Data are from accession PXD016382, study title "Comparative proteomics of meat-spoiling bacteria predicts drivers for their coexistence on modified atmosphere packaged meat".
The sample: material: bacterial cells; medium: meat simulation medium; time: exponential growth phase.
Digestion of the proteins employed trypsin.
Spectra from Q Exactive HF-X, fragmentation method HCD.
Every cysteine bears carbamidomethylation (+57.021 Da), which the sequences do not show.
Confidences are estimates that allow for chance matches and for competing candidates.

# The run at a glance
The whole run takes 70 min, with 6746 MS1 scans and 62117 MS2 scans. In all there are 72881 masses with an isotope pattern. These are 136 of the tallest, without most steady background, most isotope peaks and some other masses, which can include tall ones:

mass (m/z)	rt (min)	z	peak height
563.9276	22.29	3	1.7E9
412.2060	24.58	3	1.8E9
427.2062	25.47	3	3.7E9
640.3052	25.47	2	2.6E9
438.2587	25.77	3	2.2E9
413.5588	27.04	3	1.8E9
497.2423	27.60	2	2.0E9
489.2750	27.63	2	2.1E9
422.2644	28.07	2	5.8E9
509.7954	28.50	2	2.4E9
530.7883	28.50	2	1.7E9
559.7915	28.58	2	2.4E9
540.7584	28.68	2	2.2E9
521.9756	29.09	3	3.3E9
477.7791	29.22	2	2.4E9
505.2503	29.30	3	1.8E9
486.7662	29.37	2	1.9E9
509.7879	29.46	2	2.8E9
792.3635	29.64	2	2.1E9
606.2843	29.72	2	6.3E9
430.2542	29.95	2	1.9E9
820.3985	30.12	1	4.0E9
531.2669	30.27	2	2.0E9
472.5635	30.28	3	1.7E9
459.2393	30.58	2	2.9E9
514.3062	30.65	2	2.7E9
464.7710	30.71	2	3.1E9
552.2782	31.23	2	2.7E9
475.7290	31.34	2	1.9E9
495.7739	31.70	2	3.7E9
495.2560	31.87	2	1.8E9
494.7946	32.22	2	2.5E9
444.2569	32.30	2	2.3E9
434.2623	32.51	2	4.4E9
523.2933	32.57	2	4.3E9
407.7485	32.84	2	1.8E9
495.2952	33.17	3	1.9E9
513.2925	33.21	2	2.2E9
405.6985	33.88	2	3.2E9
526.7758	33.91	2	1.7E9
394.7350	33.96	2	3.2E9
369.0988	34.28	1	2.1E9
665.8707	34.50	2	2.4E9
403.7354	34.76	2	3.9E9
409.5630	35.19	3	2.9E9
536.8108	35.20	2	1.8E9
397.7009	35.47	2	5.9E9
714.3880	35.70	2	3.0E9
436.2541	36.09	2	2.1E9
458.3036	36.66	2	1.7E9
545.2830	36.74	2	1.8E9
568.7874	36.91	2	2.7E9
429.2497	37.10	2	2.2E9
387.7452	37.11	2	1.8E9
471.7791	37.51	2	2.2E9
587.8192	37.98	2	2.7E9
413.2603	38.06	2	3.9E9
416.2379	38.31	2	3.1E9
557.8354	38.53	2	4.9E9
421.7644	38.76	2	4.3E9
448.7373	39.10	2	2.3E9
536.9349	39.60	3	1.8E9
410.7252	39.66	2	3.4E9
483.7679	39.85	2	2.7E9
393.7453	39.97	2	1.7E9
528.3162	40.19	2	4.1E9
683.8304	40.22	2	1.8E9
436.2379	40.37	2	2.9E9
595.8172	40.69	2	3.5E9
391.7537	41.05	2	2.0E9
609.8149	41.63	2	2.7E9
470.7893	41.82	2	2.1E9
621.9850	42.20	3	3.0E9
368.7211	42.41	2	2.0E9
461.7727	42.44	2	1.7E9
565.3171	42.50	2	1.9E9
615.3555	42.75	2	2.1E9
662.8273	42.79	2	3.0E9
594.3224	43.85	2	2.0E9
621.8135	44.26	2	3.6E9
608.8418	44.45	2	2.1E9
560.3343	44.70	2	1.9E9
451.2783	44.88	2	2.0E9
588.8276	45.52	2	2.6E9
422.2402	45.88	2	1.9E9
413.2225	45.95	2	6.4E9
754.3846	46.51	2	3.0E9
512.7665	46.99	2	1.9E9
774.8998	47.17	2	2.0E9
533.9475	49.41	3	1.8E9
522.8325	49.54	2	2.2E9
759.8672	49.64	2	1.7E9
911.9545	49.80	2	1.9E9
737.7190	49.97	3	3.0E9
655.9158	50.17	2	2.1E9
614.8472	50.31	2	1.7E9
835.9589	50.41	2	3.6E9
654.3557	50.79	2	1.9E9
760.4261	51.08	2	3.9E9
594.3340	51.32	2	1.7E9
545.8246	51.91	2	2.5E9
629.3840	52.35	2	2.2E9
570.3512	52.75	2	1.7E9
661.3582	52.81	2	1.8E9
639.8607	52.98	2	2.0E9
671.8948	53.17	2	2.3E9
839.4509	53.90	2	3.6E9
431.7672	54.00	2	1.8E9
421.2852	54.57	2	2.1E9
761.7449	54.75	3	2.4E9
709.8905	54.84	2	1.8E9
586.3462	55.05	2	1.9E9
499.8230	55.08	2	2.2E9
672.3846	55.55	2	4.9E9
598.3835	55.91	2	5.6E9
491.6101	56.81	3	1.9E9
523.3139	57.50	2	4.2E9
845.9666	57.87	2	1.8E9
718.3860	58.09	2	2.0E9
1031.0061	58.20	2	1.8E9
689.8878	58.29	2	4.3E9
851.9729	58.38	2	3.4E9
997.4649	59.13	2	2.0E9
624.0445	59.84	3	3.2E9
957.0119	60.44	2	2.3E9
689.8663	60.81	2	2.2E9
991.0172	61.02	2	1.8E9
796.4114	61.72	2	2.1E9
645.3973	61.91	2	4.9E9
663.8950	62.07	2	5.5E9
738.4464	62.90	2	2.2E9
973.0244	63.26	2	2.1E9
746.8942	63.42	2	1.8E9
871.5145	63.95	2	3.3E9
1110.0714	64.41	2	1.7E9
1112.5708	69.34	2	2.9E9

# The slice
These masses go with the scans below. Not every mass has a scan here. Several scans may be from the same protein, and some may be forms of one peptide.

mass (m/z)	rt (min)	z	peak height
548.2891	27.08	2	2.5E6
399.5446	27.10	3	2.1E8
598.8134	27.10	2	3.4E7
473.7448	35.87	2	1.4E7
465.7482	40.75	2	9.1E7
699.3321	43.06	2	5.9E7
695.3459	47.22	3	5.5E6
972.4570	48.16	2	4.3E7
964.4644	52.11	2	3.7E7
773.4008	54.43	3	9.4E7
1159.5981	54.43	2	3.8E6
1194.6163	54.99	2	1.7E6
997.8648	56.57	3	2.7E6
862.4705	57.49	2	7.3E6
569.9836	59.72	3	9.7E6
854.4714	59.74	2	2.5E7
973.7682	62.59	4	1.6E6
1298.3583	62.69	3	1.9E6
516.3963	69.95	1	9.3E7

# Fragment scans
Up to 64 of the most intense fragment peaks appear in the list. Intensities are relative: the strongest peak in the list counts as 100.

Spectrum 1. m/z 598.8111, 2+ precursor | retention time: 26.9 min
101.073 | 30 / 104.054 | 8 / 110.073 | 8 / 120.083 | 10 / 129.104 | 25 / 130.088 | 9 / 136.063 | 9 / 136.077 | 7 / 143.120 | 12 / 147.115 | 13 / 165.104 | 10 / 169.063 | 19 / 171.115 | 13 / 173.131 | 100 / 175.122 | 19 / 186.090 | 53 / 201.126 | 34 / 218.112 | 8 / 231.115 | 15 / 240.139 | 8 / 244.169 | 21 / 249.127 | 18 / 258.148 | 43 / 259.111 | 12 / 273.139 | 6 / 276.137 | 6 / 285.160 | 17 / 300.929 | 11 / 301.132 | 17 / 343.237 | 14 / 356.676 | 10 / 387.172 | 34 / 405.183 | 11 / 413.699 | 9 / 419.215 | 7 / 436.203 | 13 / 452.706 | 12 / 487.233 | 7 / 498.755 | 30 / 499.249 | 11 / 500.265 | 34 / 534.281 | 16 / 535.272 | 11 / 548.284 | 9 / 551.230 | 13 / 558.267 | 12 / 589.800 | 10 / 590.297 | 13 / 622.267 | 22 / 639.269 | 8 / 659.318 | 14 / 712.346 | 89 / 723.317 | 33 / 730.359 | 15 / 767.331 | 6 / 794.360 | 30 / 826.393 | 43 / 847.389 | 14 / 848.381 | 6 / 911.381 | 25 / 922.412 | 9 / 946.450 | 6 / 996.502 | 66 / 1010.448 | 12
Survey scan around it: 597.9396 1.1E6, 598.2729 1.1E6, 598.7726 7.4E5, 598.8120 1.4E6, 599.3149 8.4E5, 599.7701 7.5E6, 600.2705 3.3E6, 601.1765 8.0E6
Ions assigned: 175.122 -> y1 +R, 500.265 -> y4 +HST, 712.346 -> y6 +PD, 356.676 -> y6^2, 826.393 -> y7 +N, 413.699 -> y7^2, 996.502 -> y9 +GL, 498.755 -> y9^2, 548.284 -> y10^2 +V, 201.126 -> b2 +TV, 258.148 -> b3 +G, 405.183 -> y7-NH3^2, 240.139 -> b3-H2O, 173.131 -> a2, 589.800 -> p-H2O^2, 590.297 -> p-NH3^2, 143.120 -> internal GL-CO, 171.115 -> internal GL, 285.160 -> internal GLN, 110.073 -> Imm-H
Putative peptide: TVGLNPDHSTR
How sure: 99%
Looks chimeric with: EFQATADNM[Oxidation]R/2 at m/z 599.77, with 436.203 -> y3, 551.230 -> y4, 622.267 -> y5, 723.317 -> y6, 794.360 -> y7, 922.412 -> y8

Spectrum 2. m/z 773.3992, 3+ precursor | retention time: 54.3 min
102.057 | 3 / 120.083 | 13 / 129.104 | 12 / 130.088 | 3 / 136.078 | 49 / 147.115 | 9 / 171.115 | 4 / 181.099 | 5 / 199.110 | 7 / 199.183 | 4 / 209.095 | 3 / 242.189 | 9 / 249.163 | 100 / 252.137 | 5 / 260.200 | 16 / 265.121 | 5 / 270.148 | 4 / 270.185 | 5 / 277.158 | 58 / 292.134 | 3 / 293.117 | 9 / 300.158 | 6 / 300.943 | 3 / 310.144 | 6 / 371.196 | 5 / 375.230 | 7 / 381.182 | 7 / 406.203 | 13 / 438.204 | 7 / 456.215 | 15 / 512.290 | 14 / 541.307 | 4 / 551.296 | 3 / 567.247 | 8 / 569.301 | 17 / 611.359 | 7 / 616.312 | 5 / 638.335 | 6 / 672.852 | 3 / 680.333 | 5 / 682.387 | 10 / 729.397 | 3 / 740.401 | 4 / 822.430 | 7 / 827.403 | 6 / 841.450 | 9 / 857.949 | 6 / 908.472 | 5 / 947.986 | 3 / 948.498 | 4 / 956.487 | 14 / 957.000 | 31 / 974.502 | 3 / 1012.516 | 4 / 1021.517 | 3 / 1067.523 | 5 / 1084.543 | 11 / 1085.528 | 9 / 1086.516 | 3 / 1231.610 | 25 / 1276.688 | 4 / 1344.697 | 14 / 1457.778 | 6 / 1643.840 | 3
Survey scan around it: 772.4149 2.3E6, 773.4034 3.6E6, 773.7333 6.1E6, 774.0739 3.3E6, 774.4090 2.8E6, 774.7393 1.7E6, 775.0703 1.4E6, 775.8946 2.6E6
Ions assigned: 147.115 -> y1 +K, 260.200 -> y2 +I, 375.230 -> y3 +D, 512.290 -> y4 +H, 611.359 -> y5 +V, 740.401 -> y6 +E, 841.450 -> y7 +T, 956.487 -> y8 +D, 1084.543 -> y9 +Q, 1231.610 -> y10 +F, 616.312 -> y10^2, 1344.697 -> y11 +I, 672.852 -> y11^2, 1457.778 -> y12 +I, 729.397 -> y12^2, 1643.840 -> y14 +GE, 822.430 -> y14^2, 857.949 -> y15^2 +A, 908.472 -> y16^2 +T, 957.000 -> y17^2 +P, 638.335 -> y17^3, 1021.517 -> y18^2 +E, 277.158 -> b2 +LY, 406.203 -> b3 +E, 974.502 -> b9, 129.104 -> y1-H2O, 130.088 -> y1-NH3, 242.189 -> y2-H2O, 1067.523 -> y9-NH3, 947.986 -> y17-H2O^2, 1012.516 -> y18-H2O^2, 249.163 -> a2, 171.115 -> internal PT-CO, 181.099 -> internal PT-H2O, 199.110 -> internal PT, 252.137 -> internal PTA-H2O, 265.121 -> internal YE-CO, 270.148 -> internal PTA, 293.117 -> internal YE, 300.158 -> internal GEI, 371.196 -> internal AGEI, 456.215 -> internal PTAGE, 569.301 -> internal PTAGEI, 102.057 -> Imm-E, 120.083 -> Imm-F, 136.078 -> Imm-Y
Putative peptide: LYEPTAGEIIFQDTEVHDIK
How sure: 99%

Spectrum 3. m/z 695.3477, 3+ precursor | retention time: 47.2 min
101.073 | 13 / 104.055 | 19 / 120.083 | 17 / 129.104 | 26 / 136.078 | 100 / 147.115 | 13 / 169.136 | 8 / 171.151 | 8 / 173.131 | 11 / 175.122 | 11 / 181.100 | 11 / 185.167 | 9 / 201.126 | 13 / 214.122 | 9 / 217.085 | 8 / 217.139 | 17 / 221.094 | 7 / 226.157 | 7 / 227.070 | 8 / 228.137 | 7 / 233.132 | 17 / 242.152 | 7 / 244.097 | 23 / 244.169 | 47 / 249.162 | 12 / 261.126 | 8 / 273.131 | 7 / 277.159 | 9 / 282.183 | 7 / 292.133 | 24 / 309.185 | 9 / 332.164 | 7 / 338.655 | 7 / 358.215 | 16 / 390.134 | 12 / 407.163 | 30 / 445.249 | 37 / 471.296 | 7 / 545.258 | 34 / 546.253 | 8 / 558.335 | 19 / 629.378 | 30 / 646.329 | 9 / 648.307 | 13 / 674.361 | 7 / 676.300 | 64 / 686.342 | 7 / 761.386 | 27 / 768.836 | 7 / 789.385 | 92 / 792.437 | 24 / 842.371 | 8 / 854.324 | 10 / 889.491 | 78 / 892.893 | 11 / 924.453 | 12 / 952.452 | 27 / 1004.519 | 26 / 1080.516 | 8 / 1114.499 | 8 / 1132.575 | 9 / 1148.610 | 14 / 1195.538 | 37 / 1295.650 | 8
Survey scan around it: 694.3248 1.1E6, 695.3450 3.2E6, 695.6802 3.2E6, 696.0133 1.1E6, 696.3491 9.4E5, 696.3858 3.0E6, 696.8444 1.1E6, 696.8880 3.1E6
Ions assigned: 147.115 -> y1 +K, 244.169 -> y2 +P, 358.215 -> y3 +N, 471.296 -> y4 +L, 558.335 -> y5 +S, 629.378 -> y6 +A, 792.437 -> y7 +Y, 889.491 -> y8 +P, 445.249 -> y8^2, 1004.519 -> y9 +D, 1132.575 -> y10 +Q, 1295.650 -> y11 +Y, 545.258 -> b4, 273.131 -> b4^2, 676.300 -> b5 +M, 338.655 -> b5^2, 789.385 -> b6 +I, 952.452 -> b7 +Y, 1080.516 -> b8 +Q, 1195.538 -> b9 +D, 129.104 -> y1-H2O, 226.157 -> y2-H2O, 761.386 -> y13-H2O^2, 648.307 -> a5, 924.453 -> a7, 173.131 -> internal SL-CO, 201.126 -> internal SL, 228.137 -> internal LN, 233.132 -> internal PY-CO, 244.097 -> internal QD, 249.162 -> internal IY-CO, 261.126 -> internal PY, 277.159 -> internal IY, 292.133 -> internal YQ, 332.164 -> internal PYA, 407.163 -> internal YQD, 646.329 -> internal PYASLN, 101.073 -> Imm-Q, 104.055 -> Imm-M, 136.078 -> Imm-Y
Putative peptide: REMQMIYQDPYASLNPK
How sure: 99%

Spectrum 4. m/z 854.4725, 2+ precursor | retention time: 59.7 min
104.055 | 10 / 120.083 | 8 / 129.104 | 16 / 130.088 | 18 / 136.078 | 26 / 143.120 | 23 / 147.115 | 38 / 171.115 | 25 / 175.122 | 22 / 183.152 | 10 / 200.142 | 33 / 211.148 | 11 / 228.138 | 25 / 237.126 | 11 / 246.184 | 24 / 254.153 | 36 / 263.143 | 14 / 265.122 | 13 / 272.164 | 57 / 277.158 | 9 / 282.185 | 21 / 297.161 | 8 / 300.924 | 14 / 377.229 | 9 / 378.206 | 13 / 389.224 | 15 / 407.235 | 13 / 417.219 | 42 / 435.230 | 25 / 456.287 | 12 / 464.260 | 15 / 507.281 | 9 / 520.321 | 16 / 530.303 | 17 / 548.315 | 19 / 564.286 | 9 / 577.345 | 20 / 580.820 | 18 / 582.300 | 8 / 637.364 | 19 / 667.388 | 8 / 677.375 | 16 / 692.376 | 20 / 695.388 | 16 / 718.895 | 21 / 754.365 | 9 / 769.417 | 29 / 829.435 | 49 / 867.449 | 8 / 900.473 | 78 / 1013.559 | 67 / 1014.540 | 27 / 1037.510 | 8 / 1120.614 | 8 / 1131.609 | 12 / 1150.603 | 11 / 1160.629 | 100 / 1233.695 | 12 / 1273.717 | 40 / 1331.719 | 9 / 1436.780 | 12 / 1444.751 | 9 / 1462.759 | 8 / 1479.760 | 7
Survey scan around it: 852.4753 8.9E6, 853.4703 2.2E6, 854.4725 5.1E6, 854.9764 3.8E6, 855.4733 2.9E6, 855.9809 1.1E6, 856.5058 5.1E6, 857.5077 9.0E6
Ions assigned: 147.115 -> y1 +K, 246.184 -> y2 +V, 377.229 -> y3 +M, 464.260 -> y4 +S, 577.345 -> y5 +L, 692.376 -> y6 +D, 829.435 -> y7 +H, 900.473 -> y8 +A, 1013.559 -> y9 +I, 507.281 -> y9^2, 1160.629 -> y10 +F, 580.820 -> y10^2, 1273.717 -> y11 +L, 637.364 -> y11^2, 1436.780 -> y12 +Y, 718.895 -> y12^2, 769.417 -> y13^2 +T, 171.115 -> b2 +GL, 272.164 -> b3 +T, 435.230 -> b4 +Y, 548.315 -> b5 +L, 695.388 -> b6 +F, 1331.719 -> b12, 1462.759 -> b13 +M, 129.104 -> y1-H2O, 130.088 -> y1-NH3, 254.153 -> b3-H2O, 417.219 -> b4-H2O, 530.303 -> b5-H2O, 677.375 -> b6-H2O, 1444.751 -> b13-H2O, 143.120 -> a2, 407.235 -> a4, 520.321 -> a5, 667.388 -> a6, 237.126 -> internal TY-CO, 265.122 -> internal TY, 277.158 -> internal YL, 378.206 -> internal LTY, 104.055 -> Imm-M, 120.083 -> Imm-F, 136.078 -> Imm-Y
Putative peptide: GLTYLFIAHDLSMVK
How sure: 99%

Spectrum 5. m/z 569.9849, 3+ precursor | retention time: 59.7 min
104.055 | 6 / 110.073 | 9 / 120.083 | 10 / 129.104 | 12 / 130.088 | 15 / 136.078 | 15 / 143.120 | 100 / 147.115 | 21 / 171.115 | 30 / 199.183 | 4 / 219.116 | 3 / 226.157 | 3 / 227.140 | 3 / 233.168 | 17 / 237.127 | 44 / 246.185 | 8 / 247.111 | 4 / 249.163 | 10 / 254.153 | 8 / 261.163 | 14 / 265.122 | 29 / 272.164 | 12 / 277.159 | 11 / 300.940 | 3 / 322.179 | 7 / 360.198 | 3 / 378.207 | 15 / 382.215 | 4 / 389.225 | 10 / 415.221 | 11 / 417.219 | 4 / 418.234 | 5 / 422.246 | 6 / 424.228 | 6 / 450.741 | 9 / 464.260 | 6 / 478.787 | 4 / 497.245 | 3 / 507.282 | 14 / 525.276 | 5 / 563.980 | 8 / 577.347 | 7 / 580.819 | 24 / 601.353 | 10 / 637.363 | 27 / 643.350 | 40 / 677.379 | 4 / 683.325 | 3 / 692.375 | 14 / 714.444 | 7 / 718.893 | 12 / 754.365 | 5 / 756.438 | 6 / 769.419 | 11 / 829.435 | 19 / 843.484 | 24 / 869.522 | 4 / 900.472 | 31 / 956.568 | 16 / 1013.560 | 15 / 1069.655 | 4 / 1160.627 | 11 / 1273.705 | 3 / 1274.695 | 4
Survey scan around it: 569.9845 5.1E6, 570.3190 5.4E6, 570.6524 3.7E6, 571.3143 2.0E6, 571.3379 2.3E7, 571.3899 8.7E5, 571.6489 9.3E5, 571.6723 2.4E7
Same neutral mass as scan 4, at another charge and at about the same time. Shared peaks include that scan's y9, y9^2, y10, y10^2, y11, y11^2, y12^2 and y13^2.
Ions assigned: 147.115 -> y1 +K, 246.185 -> y2 +V, 464.260 -> y4 +SM, 577.347 -> y5 +L, 692.375 -> y6 +D, 829.435 -> y7 +H, 415.221 -> y7^2, 900.472 -> y8 +A, 450.741 -> y8^2, 1013.560 -> y9 +I, 507.282 -> y9^2, 1160.627 -> y10 +F, 580.819 -> y10^2, 1273.705 -> y11 +L, 637.363 -> y11^2, 718.893 -> y12^2 +Y, 769.419 -> y13^2 +T, 171.115 -> b2 +GL, 272.164 -> b3 +T, 129.104 -> y1-H2O, 130.088 -> y1-NH3, 360.198 -> y3-NH3, 254.153 -> b3-H2O, 417.219 -> b4-H2O, 677.379 -> b6-H2O, 143.120 -> a2, 563.980 -> p-H2O^3, 233.168 -> internal LF-CO, 237.127 -> internal TY-CO, 247.111 -> internal TY-H2O, 249.163 -> internal YL-CO, 261.163 -> internal LF, 265.122 -> internal TY, 277.159 -> internal YL, 378.207 -> internal LTY, 424.228 -> internal YLF, 525.276 -> internal TYLF, 104.055 -> Imm-M, 110.073 -> Imm-H, 120.083 -> Imm-F, 136.078 -> Imm-Y
Putative peptide: GLTYLFIAHDLSMVK
How sure: 99%

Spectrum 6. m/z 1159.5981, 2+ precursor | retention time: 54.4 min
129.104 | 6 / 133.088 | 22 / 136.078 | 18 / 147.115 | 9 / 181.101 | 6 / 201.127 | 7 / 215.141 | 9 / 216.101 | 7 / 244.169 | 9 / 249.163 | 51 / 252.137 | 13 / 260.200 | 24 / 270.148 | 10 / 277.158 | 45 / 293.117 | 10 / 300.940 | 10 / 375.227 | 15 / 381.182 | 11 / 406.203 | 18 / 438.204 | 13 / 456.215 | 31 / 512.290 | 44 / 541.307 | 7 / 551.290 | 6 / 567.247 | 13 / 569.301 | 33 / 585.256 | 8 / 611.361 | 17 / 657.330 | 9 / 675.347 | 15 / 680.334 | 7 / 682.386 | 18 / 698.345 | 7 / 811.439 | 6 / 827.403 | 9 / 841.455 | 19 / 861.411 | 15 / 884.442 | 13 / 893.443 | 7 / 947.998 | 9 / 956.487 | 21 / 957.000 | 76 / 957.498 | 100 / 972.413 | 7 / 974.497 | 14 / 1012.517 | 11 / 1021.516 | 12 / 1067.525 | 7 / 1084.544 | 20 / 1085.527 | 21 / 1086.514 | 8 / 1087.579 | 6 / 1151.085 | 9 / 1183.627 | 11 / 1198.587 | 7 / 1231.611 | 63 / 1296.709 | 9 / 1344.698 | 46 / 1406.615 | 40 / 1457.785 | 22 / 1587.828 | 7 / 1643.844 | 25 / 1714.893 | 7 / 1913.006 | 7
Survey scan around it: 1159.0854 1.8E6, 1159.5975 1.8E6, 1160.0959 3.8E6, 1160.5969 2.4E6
The same neutral mass as scan 2, at another charge and at about the same time. Shared peaks include that scan's y8, y9, y10, y11, y12, y14, y17^2 and y18^2.
Ions assigned: 147.115 -> y1 +K, 260.200 -> y2 +I, 375.227 -> y3 +D, 512.290 -> y4 +H, 611.361 -> y5 +V, 841.455 -> y7 +TE, 956.487 -> y8 +D, 1084.544 -> y9 +Q, 1231.611 -> y10 +F, 1344.698 -> y11 +I, 1457.785 -> y12 +I, 1643.844 -> y14 +GE, 1714.893 -> y15 +A, 1913.006 -> y17 +PT, 957.000 -> y17^2, 1021.516 -> y18^2 +E, 277.158 -> b2 +LY, 406.203 -> b3 +E, 675.347 -> b6 +PTA, 861.411 -> b8 +GE, 974.497 -> b9 +I, 1087.579 -> b10 +I, 129.104 -> y1-H2O, 1067.525 -> y9-NH3, 947.998 -> y17-H2O^2, 1012.517 -> y18-H2O^2, 657.330 -> b6-H2O, 249.163 -> a2, 1151.085 -> p-NH3^2, 252.137 -> internal PTA-H2O, 270.148 -> internal PTA, 293.117 -> internal YE, 456.215 -> internal PTAGE, 569.301 -> internal PTAGEI, 136.078 -> Imm-Y, 957.498 -> y17^2 isotope
Putative peptide: LYEPTAGEIIFQDTEVHDIK
How sure: 99%

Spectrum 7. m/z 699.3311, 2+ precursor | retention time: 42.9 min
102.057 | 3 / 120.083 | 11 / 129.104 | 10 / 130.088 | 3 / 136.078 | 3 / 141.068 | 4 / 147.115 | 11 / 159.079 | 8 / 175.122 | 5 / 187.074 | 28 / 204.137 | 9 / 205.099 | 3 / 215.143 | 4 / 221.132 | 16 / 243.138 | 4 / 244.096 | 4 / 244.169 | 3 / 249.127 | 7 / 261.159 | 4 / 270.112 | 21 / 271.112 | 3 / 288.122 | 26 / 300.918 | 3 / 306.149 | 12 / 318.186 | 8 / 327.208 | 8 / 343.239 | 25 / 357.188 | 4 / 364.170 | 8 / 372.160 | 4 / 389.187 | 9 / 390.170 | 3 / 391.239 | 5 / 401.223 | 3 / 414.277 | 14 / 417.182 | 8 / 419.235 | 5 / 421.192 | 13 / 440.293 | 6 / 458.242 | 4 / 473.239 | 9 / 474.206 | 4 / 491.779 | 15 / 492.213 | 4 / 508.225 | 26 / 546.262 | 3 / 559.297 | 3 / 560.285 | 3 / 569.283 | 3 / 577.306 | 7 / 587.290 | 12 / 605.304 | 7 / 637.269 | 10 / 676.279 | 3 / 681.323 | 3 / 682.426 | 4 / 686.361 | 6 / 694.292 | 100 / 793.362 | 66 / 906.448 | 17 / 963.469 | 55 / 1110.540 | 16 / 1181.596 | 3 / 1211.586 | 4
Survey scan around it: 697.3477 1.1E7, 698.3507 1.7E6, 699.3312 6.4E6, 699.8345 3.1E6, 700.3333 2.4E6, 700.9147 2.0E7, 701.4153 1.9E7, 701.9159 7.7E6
Ions assigned: 147.115 -> y1 +K, 204.137 -> y2 +G, 364.170 -> y3 +C, 421.192 -> y4 +G, 508.225 -> y5 +S, 637.269 -> y6 +E, 694.292 -> y7 +G, 793.362 -> y8 +V, 906.448 -> y9 +L, 963.469 -> y10 +G, 1110.540 -> y11 +F, 1211.586 -> y12 +T, 187.074 -> b2 +GE, 288.122 -> b3 +T, 492.213 -> b5 +FG, 605.304 -> b6 +L, 129.104 -> y1-H2O, 130.088 -> y1-NH3, 676.279 -> y7-H2O, 270.112 -> b3-H2O, 417.182 -> b4-H2O, 474.206 -> b5-H2O, 587.290 -> b6-H2O, 686.361 -> b7-H2O, 159.079 -> a2, 577.306 -> a6, 205.099 -> internal FG, 221.132 -> internal TF-CO, 249.127 -> internal TF, 306.149 -> internal TFG, 318.186 -> internal FGL, 327.208 -> internal GLVG, 419.235 -> internal TFGL, 102.057 -> Imm-E, 120.083 -> Imm-F
Putative peptide: GETFGLVGESGCGK
How sure: 99%

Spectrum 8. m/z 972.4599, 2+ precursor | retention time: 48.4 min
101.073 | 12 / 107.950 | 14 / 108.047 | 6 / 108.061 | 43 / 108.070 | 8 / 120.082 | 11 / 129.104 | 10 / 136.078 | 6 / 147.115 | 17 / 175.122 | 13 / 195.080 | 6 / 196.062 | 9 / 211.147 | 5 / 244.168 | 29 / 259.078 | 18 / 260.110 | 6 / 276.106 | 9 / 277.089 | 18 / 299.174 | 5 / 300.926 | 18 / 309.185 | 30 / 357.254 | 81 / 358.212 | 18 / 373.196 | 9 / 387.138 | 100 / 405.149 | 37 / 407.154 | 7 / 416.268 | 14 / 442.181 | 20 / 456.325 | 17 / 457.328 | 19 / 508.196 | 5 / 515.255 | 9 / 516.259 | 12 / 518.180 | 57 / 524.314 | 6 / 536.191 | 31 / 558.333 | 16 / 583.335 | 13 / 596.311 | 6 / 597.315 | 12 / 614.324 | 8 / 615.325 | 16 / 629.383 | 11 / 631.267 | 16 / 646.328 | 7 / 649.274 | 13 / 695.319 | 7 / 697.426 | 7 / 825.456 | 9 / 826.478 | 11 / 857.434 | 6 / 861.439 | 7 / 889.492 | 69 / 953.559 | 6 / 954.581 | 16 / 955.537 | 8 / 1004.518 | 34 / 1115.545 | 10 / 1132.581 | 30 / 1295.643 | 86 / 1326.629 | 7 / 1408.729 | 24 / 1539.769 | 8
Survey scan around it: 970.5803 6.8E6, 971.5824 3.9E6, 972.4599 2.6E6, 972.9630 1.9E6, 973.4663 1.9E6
Relative to scan 3, this peptide measures about 140.12 Da lighter. Recurring here: scan 3's y1, y2, y3, y5, y8, y9, y10 and y11. Shifted by that mass: scan 3's b4 to 405.149 (b3 here), b5 to 536.191 (b4 here), b6 to 649.274 (b5 here).
Ions assigned: 147.115 -> y1 +K, 244.168 -> y2 +P, 358.212 -> y3 +N, 558.333 -> y5 +SL, 889.492 -> y8 +PYA, 1004.518 -> y9 +D, 1132.581 -> y10 +Q, 1295.643 -> y11 +Y, 1408.729 -> y12 +I, 1539.769 -> y13 +M, 277.089 -> b2 +EM[Oxidation], 405.149 -> b3 +Q, 536.191 -> b4 +M, 649.274 -> b5 +I, 129.104 -> y1-H2O, 1115.545 -> y10-NH3, 259.078 -> b2-H2O, 387.138 -> b3-H2O, 518.180 -> b4-H2O, 631.267 -> b5-H2O, 508.196 -> a4, 260.110 -> internal QM, 276.106 -> internal M[Oxidation]Q, 373.196 -> internal QMI, 646.328 -> internal PYASLN, 101.073 -> Imm-Q, 136.078 -> Imm-Y
Putative peptide: EM[Oxidation]QMIYQDPYASLNPK
How sure: 99%

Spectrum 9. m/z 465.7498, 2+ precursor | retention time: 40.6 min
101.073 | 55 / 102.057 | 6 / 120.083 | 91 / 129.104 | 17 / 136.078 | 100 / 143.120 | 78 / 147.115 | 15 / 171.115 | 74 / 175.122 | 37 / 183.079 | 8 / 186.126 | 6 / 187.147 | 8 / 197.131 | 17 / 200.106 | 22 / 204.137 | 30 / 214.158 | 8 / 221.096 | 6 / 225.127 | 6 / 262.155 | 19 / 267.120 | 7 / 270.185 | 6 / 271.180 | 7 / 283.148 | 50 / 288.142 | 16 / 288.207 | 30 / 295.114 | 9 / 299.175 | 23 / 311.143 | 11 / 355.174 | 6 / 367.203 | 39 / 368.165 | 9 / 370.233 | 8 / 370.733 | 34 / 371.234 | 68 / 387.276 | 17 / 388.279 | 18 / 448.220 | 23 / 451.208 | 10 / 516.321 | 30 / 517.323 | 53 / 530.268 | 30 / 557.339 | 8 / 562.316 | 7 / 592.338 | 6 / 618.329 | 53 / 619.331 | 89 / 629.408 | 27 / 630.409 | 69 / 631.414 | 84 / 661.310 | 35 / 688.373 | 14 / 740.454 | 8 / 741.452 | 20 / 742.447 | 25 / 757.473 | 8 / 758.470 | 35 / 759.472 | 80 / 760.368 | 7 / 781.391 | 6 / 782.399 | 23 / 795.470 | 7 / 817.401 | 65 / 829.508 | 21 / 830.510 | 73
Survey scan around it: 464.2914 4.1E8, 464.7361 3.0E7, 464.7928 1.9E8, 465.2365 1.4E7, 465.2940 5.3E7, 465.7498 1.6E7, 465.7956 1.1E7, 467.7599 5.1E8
Ions assigned: 147.115 -> y1 +K, 204.137 -> y2 +G, 367.203 -> y3 +Y, 530.268 -> y4 +Y, 661.310 -> y5 +M, 817.401 -> y7 +GV, 171.115 -> b2 +IG, 270.185 -> b3 +V, 129.104 -> y1-H2O, 186.126 -> y2-H2O, 143.120 -> a2, 288.142 -> internal GVM, 451.208 -> internal GVMY, 136.078 -> Imm-Y
Putative peptide: IGVMYYGK
How sure: 99%
Looks chimeric with: VAQIEVIR/2 at m/z 464.29, with 175.122 -> y1, 288.207 -> y2, 299.175 -> b3, 387.276 -> y3, 516.321 -> y4, 629.408 -> y5

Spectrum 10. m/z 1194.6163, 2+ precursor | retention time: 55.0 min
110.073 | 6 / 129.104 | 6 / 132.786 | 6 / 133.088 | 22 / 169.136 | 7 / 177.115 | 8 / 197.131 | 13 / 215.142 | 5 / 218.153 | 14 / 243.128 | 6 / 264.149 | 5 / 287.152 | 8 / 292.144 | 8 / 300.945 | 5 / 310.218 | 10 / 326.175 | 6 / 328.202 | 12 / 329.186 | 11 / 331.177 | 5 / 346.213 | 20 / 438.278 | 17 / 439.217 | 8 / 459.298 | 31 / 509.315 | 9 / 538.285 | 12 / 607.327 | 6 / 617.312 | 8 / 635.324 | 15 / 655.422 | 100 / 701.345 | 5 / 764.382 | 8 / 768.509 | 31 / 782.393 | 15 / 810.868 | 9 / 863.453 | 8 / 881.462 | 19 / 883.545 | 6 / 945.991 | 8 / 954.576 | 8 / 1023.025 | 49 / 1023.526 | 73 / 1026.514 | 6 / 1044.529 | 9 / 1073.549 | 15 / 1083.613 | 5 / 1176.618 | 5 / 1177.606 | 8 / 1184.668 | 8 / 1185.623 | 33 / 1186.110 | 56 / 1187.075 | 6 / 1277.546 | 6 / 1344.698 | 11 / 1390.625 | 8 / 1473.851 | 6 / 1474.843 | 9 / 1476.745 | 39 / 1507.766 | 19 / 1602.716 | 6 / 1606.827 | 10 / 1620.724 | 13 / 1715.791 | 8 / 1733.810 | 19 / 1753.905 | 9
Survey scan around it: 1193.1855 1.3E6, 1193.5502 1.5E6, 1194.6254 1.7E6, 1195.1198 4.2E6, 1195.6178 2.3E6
Ions assigned: 218.153 -> y2 +AK, 346.213 -> y3 +Q, 459.298 -> y4 +L, 655.422 -> y6 +PV, 768.509 -> y7 +I, 883.545 -> y8 +D, 954.576 -> y9 +A, 1083.613 -> y10 +E, 1184.668 -> y11 +T, 1344.698 -> y12 +C, 1507.766 -> y13 +Y, 1606.827 -> y14 +V, 1753.905 -> y15 +F, 945.991 -> y16^2 +H, 1023.025 -> y18^2 +PG, 1073.549 -> y19^2 +T, 635.324 -> b6, 782.393 -> b7 +F, 881.462 -> b8 +V, 1044.529 -> b9 +Y, 1620.724 -> b14, 810.868 -> b14^2, 1733.810 -> b15 +I, 129.104 -> y1-H2O, 328.202 -> y3-H2O, 329.186 -> y3-NH3, 326.175 -> b3-H2O, 617.312 -> b6-H2O, 764.382 -> b7-H2O, 863.453 -> b8-H2O, 1026.514 -> b9-H2O, 1602.716 -> b14-H2O, 1715.791 -> b15-H2O, 215.142 -> a2, 607.327 -> a6, 1186.110 -> p-NH3^2, 169.136 -> internal PV-CO, 197.131 -> internal PV, 292.144 -> internal PGH, 310.218 -> internal IPV, 438.278 -> internal PVLQ, 439.217 -> internal PGHF, 509.315 -> internal PVLQA, 538.285 -> internal PGHFV, 701.345 -> internal PGHFVY, 110.073 -> Imm-H, 1023.526 -> y18^2 isotope
Putative peptide: EITPGHFVYCTEADIPVLQAK
How sure: 99%

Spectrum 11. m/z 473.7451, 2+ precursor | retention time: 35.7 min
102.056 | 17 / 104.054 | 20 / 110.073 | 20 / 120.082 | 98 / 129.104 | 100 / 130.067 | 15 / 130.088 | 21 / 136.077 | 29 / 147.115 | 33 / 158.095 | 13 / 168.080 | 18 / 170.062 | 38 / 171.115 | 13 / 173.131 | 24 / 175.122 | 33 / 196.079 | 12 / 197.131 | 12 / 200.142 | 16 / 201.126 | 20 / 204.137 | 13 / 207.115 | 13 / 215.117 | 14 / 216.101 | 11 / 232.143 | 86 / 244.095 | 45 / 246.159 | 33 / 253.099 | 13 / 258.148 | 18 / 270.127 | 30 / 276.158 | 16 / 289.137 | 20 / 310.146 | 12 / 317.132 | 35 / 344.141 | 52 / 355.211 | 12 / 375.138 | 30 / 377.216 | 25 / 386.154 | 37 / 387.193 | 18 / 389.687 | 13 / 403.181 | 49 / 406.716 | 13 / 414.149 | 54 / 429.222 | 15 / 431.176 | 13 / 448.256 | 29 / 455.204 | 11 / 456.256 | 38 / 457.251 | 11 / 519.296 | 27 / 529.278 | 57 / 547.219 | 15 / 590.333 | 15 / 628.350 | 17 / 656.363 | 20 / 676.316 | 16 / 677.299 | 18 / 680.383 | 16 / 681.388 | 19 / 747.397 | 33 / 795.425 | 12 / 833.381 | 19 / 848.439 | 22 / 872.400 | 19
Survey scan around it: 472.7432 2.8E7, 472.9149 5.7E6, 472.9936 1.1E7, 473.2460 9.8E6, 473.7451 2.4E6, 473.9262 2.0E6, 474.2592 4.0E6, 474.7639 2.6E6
Compared with scan 9, the neutral mass is about 15.99 Da heavier. Shared peaks include scan 9's b2, y1 and y2. Moved by the same mass: scan 9's y5 to 677.299, y7 to 833.381.
Ions assigned: 147.115 -> y1 +K, 204.137 -> y2 +G, 677.299 -> y5 +M[Oxidation]YY, 833.381 -> y7 +GV, 171.115 -> b2 +IG, 129.104 -> y1-H2O, 130.088 -> y1-NH3, 104.054 -> Imm-M, 136.077 -> Imm-Y
Putative peptide: IGVM[Oxidation]YYGK
How sure: 90%

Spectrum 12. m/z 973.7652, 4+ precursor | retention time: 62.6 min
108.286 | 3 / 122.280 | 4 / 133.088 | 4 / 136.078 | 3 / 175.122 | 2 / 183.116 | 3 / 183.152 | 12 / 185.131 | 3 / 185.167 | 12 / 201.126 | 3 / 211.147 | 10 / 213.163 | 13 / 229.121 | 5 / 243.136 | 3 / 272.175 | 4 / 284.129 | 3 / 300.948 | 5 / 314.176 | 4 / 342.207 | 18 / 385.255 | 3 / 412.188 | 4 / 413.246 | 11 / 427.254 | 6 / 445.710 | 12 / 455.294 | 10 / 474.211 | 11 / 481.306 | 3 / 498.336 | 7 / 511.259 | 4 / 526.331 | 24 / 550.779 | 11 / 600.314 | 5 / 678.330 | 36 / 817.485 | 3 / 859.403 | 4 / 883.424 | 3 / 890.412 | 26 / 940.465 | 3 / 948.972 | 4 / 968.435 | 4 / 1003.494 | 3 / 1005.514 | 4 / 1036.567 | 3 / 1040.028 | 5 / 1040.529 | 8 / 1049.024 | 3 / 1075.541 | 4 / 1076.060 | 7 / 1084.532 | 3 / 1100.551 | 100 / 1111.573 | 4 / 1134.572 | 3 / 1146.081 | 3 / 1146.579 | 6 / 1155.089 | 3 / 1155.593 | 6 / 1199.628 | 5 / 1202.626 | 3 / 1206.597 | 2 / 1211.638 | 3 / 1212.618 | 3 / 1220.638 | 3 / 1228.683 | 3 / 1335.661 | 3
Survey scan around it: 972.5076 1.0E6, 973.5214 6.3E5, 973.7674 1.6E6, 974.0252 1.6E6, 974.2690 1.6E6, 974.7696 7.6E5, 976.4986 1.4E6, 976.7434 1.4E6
Ions assigned: 175.122 -> y1 +R, 678.330 -> y5, 890.412 -> y7 +PD, 445.710 -> y7^2, 1003.494 -> y8 +L, 1100.551 -> y9 +P, 550.779 -> y9^2, 600.314 -> y10^2 +V, 1146.579 -> y31^3, 213.163 -> b2 +LV, 342.207 -> b3 +E, 455.294 -> b4 +L, 526.331 -> b5 +A, 1111.573 -> b20^2, 1155.089 -> b21^2 +S, 1211.638 -> b22^2 +L, 1146.081 -> b21-H2O^2, 1202.626 -> b22-H2O^2, 185.167 -> a2, 498.336 -> a5, 183.116 -> internal SL-H2O, 183.152 -> internal PL-CO, 185.131 -> internal LA, 201.126 -> internal SL, 211.147 -> internal PL, 229.121 -> internal VE, 243.136 -> internal EL, 284.129 -> internal PAD, 314.176 -> internal ELA, 412.188 -> internal PADQ, 413.246 -> internal VELA, 511.259 -> internal PADQV, 136.078 -> Imm-Y, 1155.593 -> b21^2 isotope
Putative peptide: LVELAPADQVYNAPLHPYTESLLSAVPLPDPNYER
How sure: 90%

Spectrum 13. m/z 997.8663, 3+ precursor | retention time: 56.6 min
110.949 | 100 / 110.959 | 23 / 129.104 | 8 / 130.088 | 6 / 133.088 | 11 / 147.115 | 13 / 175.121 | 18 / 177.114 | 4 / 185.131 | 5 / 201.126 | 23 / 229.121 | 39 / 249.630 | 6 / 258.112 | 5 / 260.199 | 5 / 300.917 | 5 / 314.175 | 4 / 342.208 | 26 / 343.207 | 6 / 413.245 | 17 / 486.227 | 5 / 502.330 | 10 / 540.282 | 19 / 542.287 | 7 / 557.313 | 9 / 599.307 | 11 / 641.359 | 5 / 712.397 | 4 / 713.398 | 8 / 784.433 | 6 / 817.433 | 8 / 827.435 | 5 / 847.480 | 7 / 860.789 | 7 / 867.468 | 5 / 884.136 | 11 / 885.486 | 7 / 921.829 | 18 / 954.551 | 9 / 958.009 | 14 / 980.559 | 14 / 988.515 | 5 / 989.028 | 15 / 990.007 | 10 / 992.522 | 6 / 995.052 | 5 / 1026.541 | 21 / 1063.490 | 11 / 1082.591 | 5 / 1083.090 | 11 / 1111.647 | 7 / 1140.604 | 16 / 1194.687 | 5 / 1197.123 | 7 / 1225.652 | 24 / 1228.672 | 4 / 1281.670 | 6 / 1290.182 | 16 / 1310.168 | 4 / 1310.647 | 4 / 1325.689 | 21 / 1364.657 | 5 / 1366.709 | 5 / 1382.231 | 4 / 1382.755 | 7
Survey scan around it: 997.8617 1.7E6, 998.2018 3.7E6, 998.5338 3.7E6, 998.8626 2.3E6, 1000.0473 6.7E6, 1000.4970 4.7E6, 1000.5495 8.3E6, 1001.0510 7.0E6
Ions assigned: 147.115 -> y1 +K, 260.199 -> y2 +L, 502.330 -> y4 +EL, 1228.672 -> y10, 958.009 -> y18^2, 1026.541 -> y19^2 +H, 1083.090 -> y20^2 +I, 1140.604 -> y21^2 +D, 1197.123 -> y22^2 +I, 1225.652 -> y23^2 +G, 1290.182 -> y24^2 +E, 1325.689 -> y25^2 +A, 884.136 -> y25^3, 1382.231 -> y26^2 +I, 921.829 -> y26^3, 229.121 -> b2 +DI, 342.208 -> b3 +I, 413.245 -> b4 +A, 542.287 -> b5 +E, 599.307 -> b6 +G, 712.397 -> b7 +I, 827.435 -> b8 +D, 1310.168 -> b25^2, 1366.709 -> b26^2 +L, 129.104 -> y1-H2O, 130.088 -> y1-NH3, 1281.670 -> y24-NH3^2, 201.126 -> a2, 185.131 -> internal IA, 258.112 -> internal AEG, 314.175 -> internal IAE
Putative peptide: DIIAEGIDIHGLAASTADRNNQVDELLK
How sure: 90%

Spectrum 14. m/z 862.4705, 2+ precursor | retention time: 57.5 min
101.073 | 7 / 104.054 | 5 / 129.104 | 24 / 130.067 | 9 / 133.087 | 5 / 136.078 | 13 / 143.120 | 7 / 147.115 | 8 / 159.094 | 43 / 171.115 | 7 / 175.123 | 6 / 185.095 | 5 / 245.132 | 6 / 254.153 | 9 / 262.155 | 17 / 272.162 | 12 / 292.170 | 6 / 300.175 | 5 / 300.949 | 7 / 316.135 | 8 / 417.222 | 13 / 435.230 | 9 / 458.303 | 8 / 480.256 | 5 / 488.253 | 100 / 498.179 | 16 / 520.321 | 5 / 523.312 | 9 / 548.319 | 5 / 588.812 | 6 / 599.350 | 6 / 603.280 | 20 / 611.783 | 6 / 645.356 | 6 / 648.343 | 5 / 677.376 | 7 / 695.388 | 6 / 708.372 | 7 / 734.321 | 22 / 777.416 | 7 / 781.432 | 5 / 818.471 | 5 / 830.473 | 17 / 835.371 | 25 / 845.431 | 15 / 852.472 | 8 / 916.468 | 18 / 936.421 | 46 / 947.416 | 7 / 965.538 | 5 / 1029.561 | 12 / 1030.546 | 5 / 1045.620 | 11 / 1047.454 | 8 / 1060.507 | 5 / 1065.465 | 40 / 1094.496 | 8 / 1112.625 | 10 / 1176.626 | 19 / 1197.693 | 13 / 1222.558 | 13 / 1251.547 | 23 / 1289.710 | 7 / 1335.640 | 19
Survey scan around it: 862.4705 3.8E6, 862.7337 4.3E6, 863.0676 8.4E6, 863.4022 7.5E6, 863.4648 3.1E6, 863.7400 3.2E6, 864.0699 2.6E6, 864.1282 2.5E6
Relative to scan 5, the neutral mass is about 15.99 Da heavier. Shared peaks include that scan's b2, b3 and y1. Shifted by that mass: that scan's y4 to 480.256, y6 to 708.372, y7 to 845.431, y8 to 916.468, y9 to 1029.561.
Ions assigned: 147.115 -> y1 +K, 480.256 -> y4 +SM[Oxidation]V, 708.372 -> y6 +DL, 845.431 -> y7 +H, 916.468 -> y8 +A, 1029.561 -> y9 +I, 1176.626 -> y10 +F, 588.812 -> y10^2, 1289.710 -> y11 +L, 645.356 -> y11^2, 777.416 -> y13^2 +TY, 171.115 -> b2 +GL, 272.162 -> b3 +T, 435.230 -> b4 +Y, 548.319 -> b5 +L, 695.388 -> b6 +F, 129.104 -> y1-H2O, 781.432 -> y7-CH4SO, 852.472 -> y8-CH4SO, 1112.625 -> y10-CH4SO, 254.153 -> b3-H2O, 417.222 -> b4-H2O, 677.376 -> b6-H2O, 143.120 -> a2, 520.321 -> a5, 830.473 -> p-CH4SO^2, 104.054 -> Imm-M, 136.078 -> Imm-Y
Putative peptide: GLTYLFIAHDLSM[Oxidation]VK
How sure: 99%

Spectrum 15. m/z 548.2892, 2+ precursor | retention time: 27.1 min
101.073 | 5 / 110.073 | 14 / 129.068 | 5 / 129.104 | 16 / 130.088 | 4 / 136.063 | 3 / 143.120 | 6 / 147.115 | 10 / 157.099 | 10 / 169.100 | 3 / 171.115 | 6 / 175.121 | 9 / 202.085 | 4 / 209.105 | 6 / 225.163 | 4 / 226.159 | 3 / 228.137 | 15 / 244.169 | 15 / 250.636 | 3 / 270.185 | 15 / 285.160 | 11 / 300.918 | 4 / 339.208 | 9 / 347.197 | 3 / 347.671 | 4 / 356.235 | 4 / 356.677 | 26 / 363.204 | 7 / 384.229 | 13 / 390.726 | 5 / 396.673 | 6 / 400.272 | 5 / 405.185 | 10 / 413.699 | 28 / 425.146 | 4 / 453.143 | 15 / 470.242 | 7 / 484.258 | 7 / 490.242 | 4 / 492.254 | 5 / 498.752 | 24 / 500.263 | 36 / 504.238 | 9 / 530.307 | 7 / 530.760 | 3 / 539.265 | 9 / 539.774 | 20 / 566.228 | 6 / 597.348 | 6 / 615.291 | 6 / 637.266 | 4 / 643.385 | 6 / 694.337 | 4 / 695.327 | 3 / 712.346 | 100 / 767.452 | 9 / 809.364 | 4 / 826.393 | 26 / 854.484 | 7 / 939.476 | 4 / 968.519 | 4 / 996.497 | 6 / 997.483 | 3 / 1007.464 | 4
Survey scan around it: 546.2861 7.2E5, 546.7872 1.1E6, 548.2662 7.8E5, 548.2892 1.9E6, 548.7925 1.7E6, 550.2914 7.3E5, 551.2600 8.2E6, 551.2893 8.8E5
Relative to scan 1, this peptide measures about 101.04 Da lighter. The two peak together, so the shorter may have broken off the longer in the ion source. Recurring here: scan 1's y1, y4, y6, y6^2, y7, y7^2, y9 and y9^2. Moved by the same mass: that scan's b3 to 157.099 (b2 here).
Ions assigned: 175.121 -> y1 +R, 363.204 -> y3 +ST, 500.263 -> y4 +H, 615.291 -> y5 +D, 712.346 -> y6 +P, 356.677 -> y6^2, 826.393 -> y7 +N, 413.699 -> y7^2, 939.476 -> y8 +L, 470.242 -> y8^2, 996.497 -> y9 +G, 498.752 -> y9^2, 157.099 -> b2 +VG, 270.185 -> b3 +L, 384.229 -> b4 +N, 694.337 -> y6-H2O, 695.327 -> y6-NH3, 347.671 -> y6-H2O^2, 809.364 -> y7-NH3, 405.185 -> y7-NH3^2, 490.242 -> y9-NH3^2, 129.104 -> a2, 356.235 -> a4, 539.774 -> p-NH3^2, 143.120 -> internal GL-CO, 171.115 -> internal GL, 228.137 -> internal LN, 285.160 -> internal GLN, 110.073 -> Imm-H
Putative peptide: VGLNPDHSTR
How sure: 99%

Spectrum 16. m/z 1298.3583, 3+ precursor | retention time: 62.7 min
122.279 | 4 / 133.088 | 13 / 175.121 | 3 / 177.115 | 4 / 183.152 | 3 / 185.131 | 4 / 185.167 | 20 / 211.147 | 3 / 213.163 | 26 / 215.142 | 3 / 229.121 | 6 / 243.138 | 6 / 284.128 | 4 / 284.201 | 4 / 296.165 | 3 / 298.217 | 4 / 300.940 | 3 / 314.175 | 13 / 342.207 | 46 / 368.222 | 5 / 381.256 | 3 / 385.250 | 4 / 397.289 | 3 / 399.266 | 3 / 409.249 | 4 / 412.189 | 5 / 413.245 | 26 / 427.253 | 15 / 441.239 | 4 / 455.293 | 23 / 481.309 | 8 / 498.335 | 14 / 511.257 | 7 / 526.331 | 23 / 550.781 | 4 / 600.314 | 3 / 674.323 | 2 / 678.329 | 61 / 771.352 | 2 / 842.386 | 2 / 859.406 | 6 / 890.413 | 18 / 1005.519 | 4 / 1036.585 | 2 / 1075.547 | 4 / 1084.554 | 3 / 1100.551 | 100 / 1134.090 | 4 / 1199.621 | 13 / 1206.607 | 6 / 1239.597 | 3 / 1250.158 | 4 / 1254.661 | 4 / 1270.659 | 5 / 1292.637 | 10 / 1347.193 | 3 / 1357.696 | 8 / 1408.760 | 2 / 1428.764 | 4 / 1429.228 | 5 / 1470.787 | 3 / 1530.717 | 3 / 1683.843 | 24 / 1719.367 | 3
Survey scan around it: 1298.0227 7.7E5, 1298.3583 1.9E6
Ions assigned: 175.121 -> y1 +R, 678.329 -> y5, 890.413 -> y7 +PD, 1100.551 -> y9 +PL, 550.781 -> y9^2, 1199.621 -> y10 +V, 600.314 -> y10^2, 1270.659 -> y11 +A, 1357.696 -> y12 +S, 1470.787 -> y13 +L, 1254.661 -> y22^2, 1683.843 -> y30^2, 1719.367 -> y31^2 +A, 213.163 -> b2 +LV, 342.207 -> b3 +E, 455.293 -> b4 +L, 526.331 -> b5 +A, 1036.585 -> b10, 185.167 -> a2, 498.335 -> a5, 183.152 -> internal PL-CO, 185.131 -> internal LA, 211.147 -> internal PL, 215.142 -> internal EL-CO, 229.121 -> internal VE, 243.138 -> internal EL, 284.128 -> internal PAD, 296.165 -> internal ELA-H2O, 314.175 -> internal ELA, 381.256 -> internal AVPL, 385.250 -> internal LLSA, 412.189 -> internal PADQ, 413.245 -> internal VELA, 511.257 -> internal PADQV, 674.323 -> internal PADQVY
Putative peptide: LVELAPADQVYNAPLHPYTESLLSAVPLPDPNYER with an M+1 precursor
How sure: 90%

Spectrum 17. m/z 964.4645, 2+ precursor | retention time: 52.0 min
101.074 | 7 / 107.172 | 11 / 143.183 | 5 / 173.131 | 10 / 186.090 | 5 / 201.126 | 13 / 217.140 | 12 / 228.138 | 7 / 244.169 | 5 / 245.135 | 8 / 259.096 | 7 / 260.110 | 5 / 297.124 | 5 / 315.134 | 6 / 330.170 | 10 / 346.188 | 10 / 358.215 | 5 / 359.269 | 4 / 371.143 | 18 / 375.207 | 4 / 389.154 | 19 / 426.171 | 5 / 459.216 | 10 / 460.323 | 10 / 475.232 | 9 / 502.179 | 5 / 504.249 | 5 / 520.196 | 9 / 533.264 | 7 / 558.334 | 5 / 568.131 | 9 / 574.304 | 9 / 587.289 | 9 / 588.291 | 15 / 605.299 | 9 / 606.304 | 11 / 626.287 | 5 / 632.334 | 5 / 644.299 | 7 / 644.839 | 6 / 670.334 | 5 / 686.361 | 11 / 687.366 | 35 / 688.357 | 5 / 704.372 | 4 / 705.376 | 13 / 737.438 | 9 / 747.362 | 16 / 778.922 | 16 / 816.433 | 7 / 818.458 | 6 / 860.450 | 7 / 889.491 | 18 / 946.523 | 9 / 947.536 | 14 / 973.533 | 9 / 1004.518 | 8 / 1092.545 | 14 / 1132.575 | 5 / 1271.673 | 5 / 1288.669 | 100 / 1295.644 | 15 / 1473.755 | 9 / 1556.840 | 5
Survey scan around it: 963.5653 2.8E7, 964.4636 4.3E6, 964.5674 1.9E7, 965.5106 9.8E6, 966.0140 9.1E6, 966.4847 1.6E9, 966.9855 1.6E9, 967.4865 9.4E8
Relative to scan 8, the neutral mass is about 15.99 Da lighter. Recurring here: that scan's y2, y3, y5, y8, y9, y10 and y11. Moved by the same mass: scan 8's b3 to 389.154, b4 to 520.196.
Ions assigned: 244.169 -> y2 +PK, 358.215 -> y3 +N, 558.334 -> y5 +SL, 889.491 -> y8 +PYA, 1004.518 -> y9 +D, 1132.575 -> y10 +Q, 1295.644 -> y11 +Y, 389.154 -> b3 +EMQ, 520.196 -> b4 +M, 371.143 -> b3-H2O
Putative peptide: EMQMIYQDPYASLNPK
How sure: 99%

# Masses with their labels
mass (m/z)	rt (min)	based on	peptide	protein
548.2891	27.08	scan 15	VGLNPDHSTR	ABC transporter ATP-binding protein (A0A5F0N166)
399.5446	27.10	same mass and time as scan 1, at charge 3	TVGLNPDHSTR	ABC transporter ATP-binding protein (A0A5F0N166)
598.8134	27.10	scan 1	TVGLNPDHSTR	ABC transporter ATP-binding protein (A0A5F0N166)
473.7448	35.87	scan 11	IGVM[Oxidation]YYGK	ABC transporter ATP-binding protein (A0A5F0N166)
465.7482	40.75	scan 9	IGVMYYGK	ABC transporter ATP-binding protein (A0A5F0N166)
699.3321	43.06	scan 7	GETFGLVGESGCGK	ABC transporter ATP-binding protein (A0A5F0N166)
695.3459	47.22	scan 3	REMQMIYQDPYASLNPK	ABC transporter ATP-binding protein (A0A5F0N166)
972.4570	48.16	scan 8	EM[Oxidation]QMIYQDPYASLNPK	ABC transporter ATP-binding protein (A0A5F0N166)
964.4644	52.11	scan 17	EMQMIYQDPYASLNPK	ABC transporter ATP-binding protein (A0A5F0N166)
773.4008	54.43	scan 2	LYEPTAGEIIFQDTEVHDIK	ABC transporter ATP-binding protein (A0A5F0N166)
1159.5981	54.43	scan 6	LYEPTAGEIIFQDTEVHDIK	ABC transporter ATP-binding protein (A0A5F0N166)
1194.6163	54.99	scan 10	EITPGHFVYCTEADIPVLQAK	ABC transporter ATP-binding protein (A0A5F0N166)
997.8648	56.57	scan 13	DIIAEGIDIHGLAASTADRNNQVDELLK	ABC transporter ATP-binding protein (A0A5F0N166)
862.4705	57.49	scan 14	GLTYLFIAHDLSM[Oxidation]VK	ABC transporter ATP-binding protein (A0A5F0N166)
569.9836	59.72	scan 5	GLTYLFIAHDLSMVK	ABC transporter ATP-binding protein (A0A5F0N166)
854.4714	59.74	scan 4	GLTYLFIAHDLSMVK	ABC transporter ATP-binding protein (A0A5F0N166)
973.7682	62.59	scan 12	LVELAPADQVYNAPLHPYTESLLSAVPLPDPNYER	ABC transporter ATP-binding protein (A0A5F0N166)
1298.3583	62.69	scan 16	LVELAPADQVYNAPLHPYTESLLSAVPLPDPNYER with an M+1 precursor	ABC transporter ATP-binding protein (A0A5F0N166)
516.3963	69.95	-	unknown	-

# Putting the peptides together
- Scans 1, 2, 3, 4, 5, 6, 7, 8, 9, 10, 11, 12, 13, 14, 15, 16 and 17: 11 peptides of ABC transporter ATP-binding protein (CKN69_08160, A0A5F0N166). These scans cover residues 38-51, 61-80, 90-106, 111-149, 204-218, 224-266 and 287-307 of its 313 residues.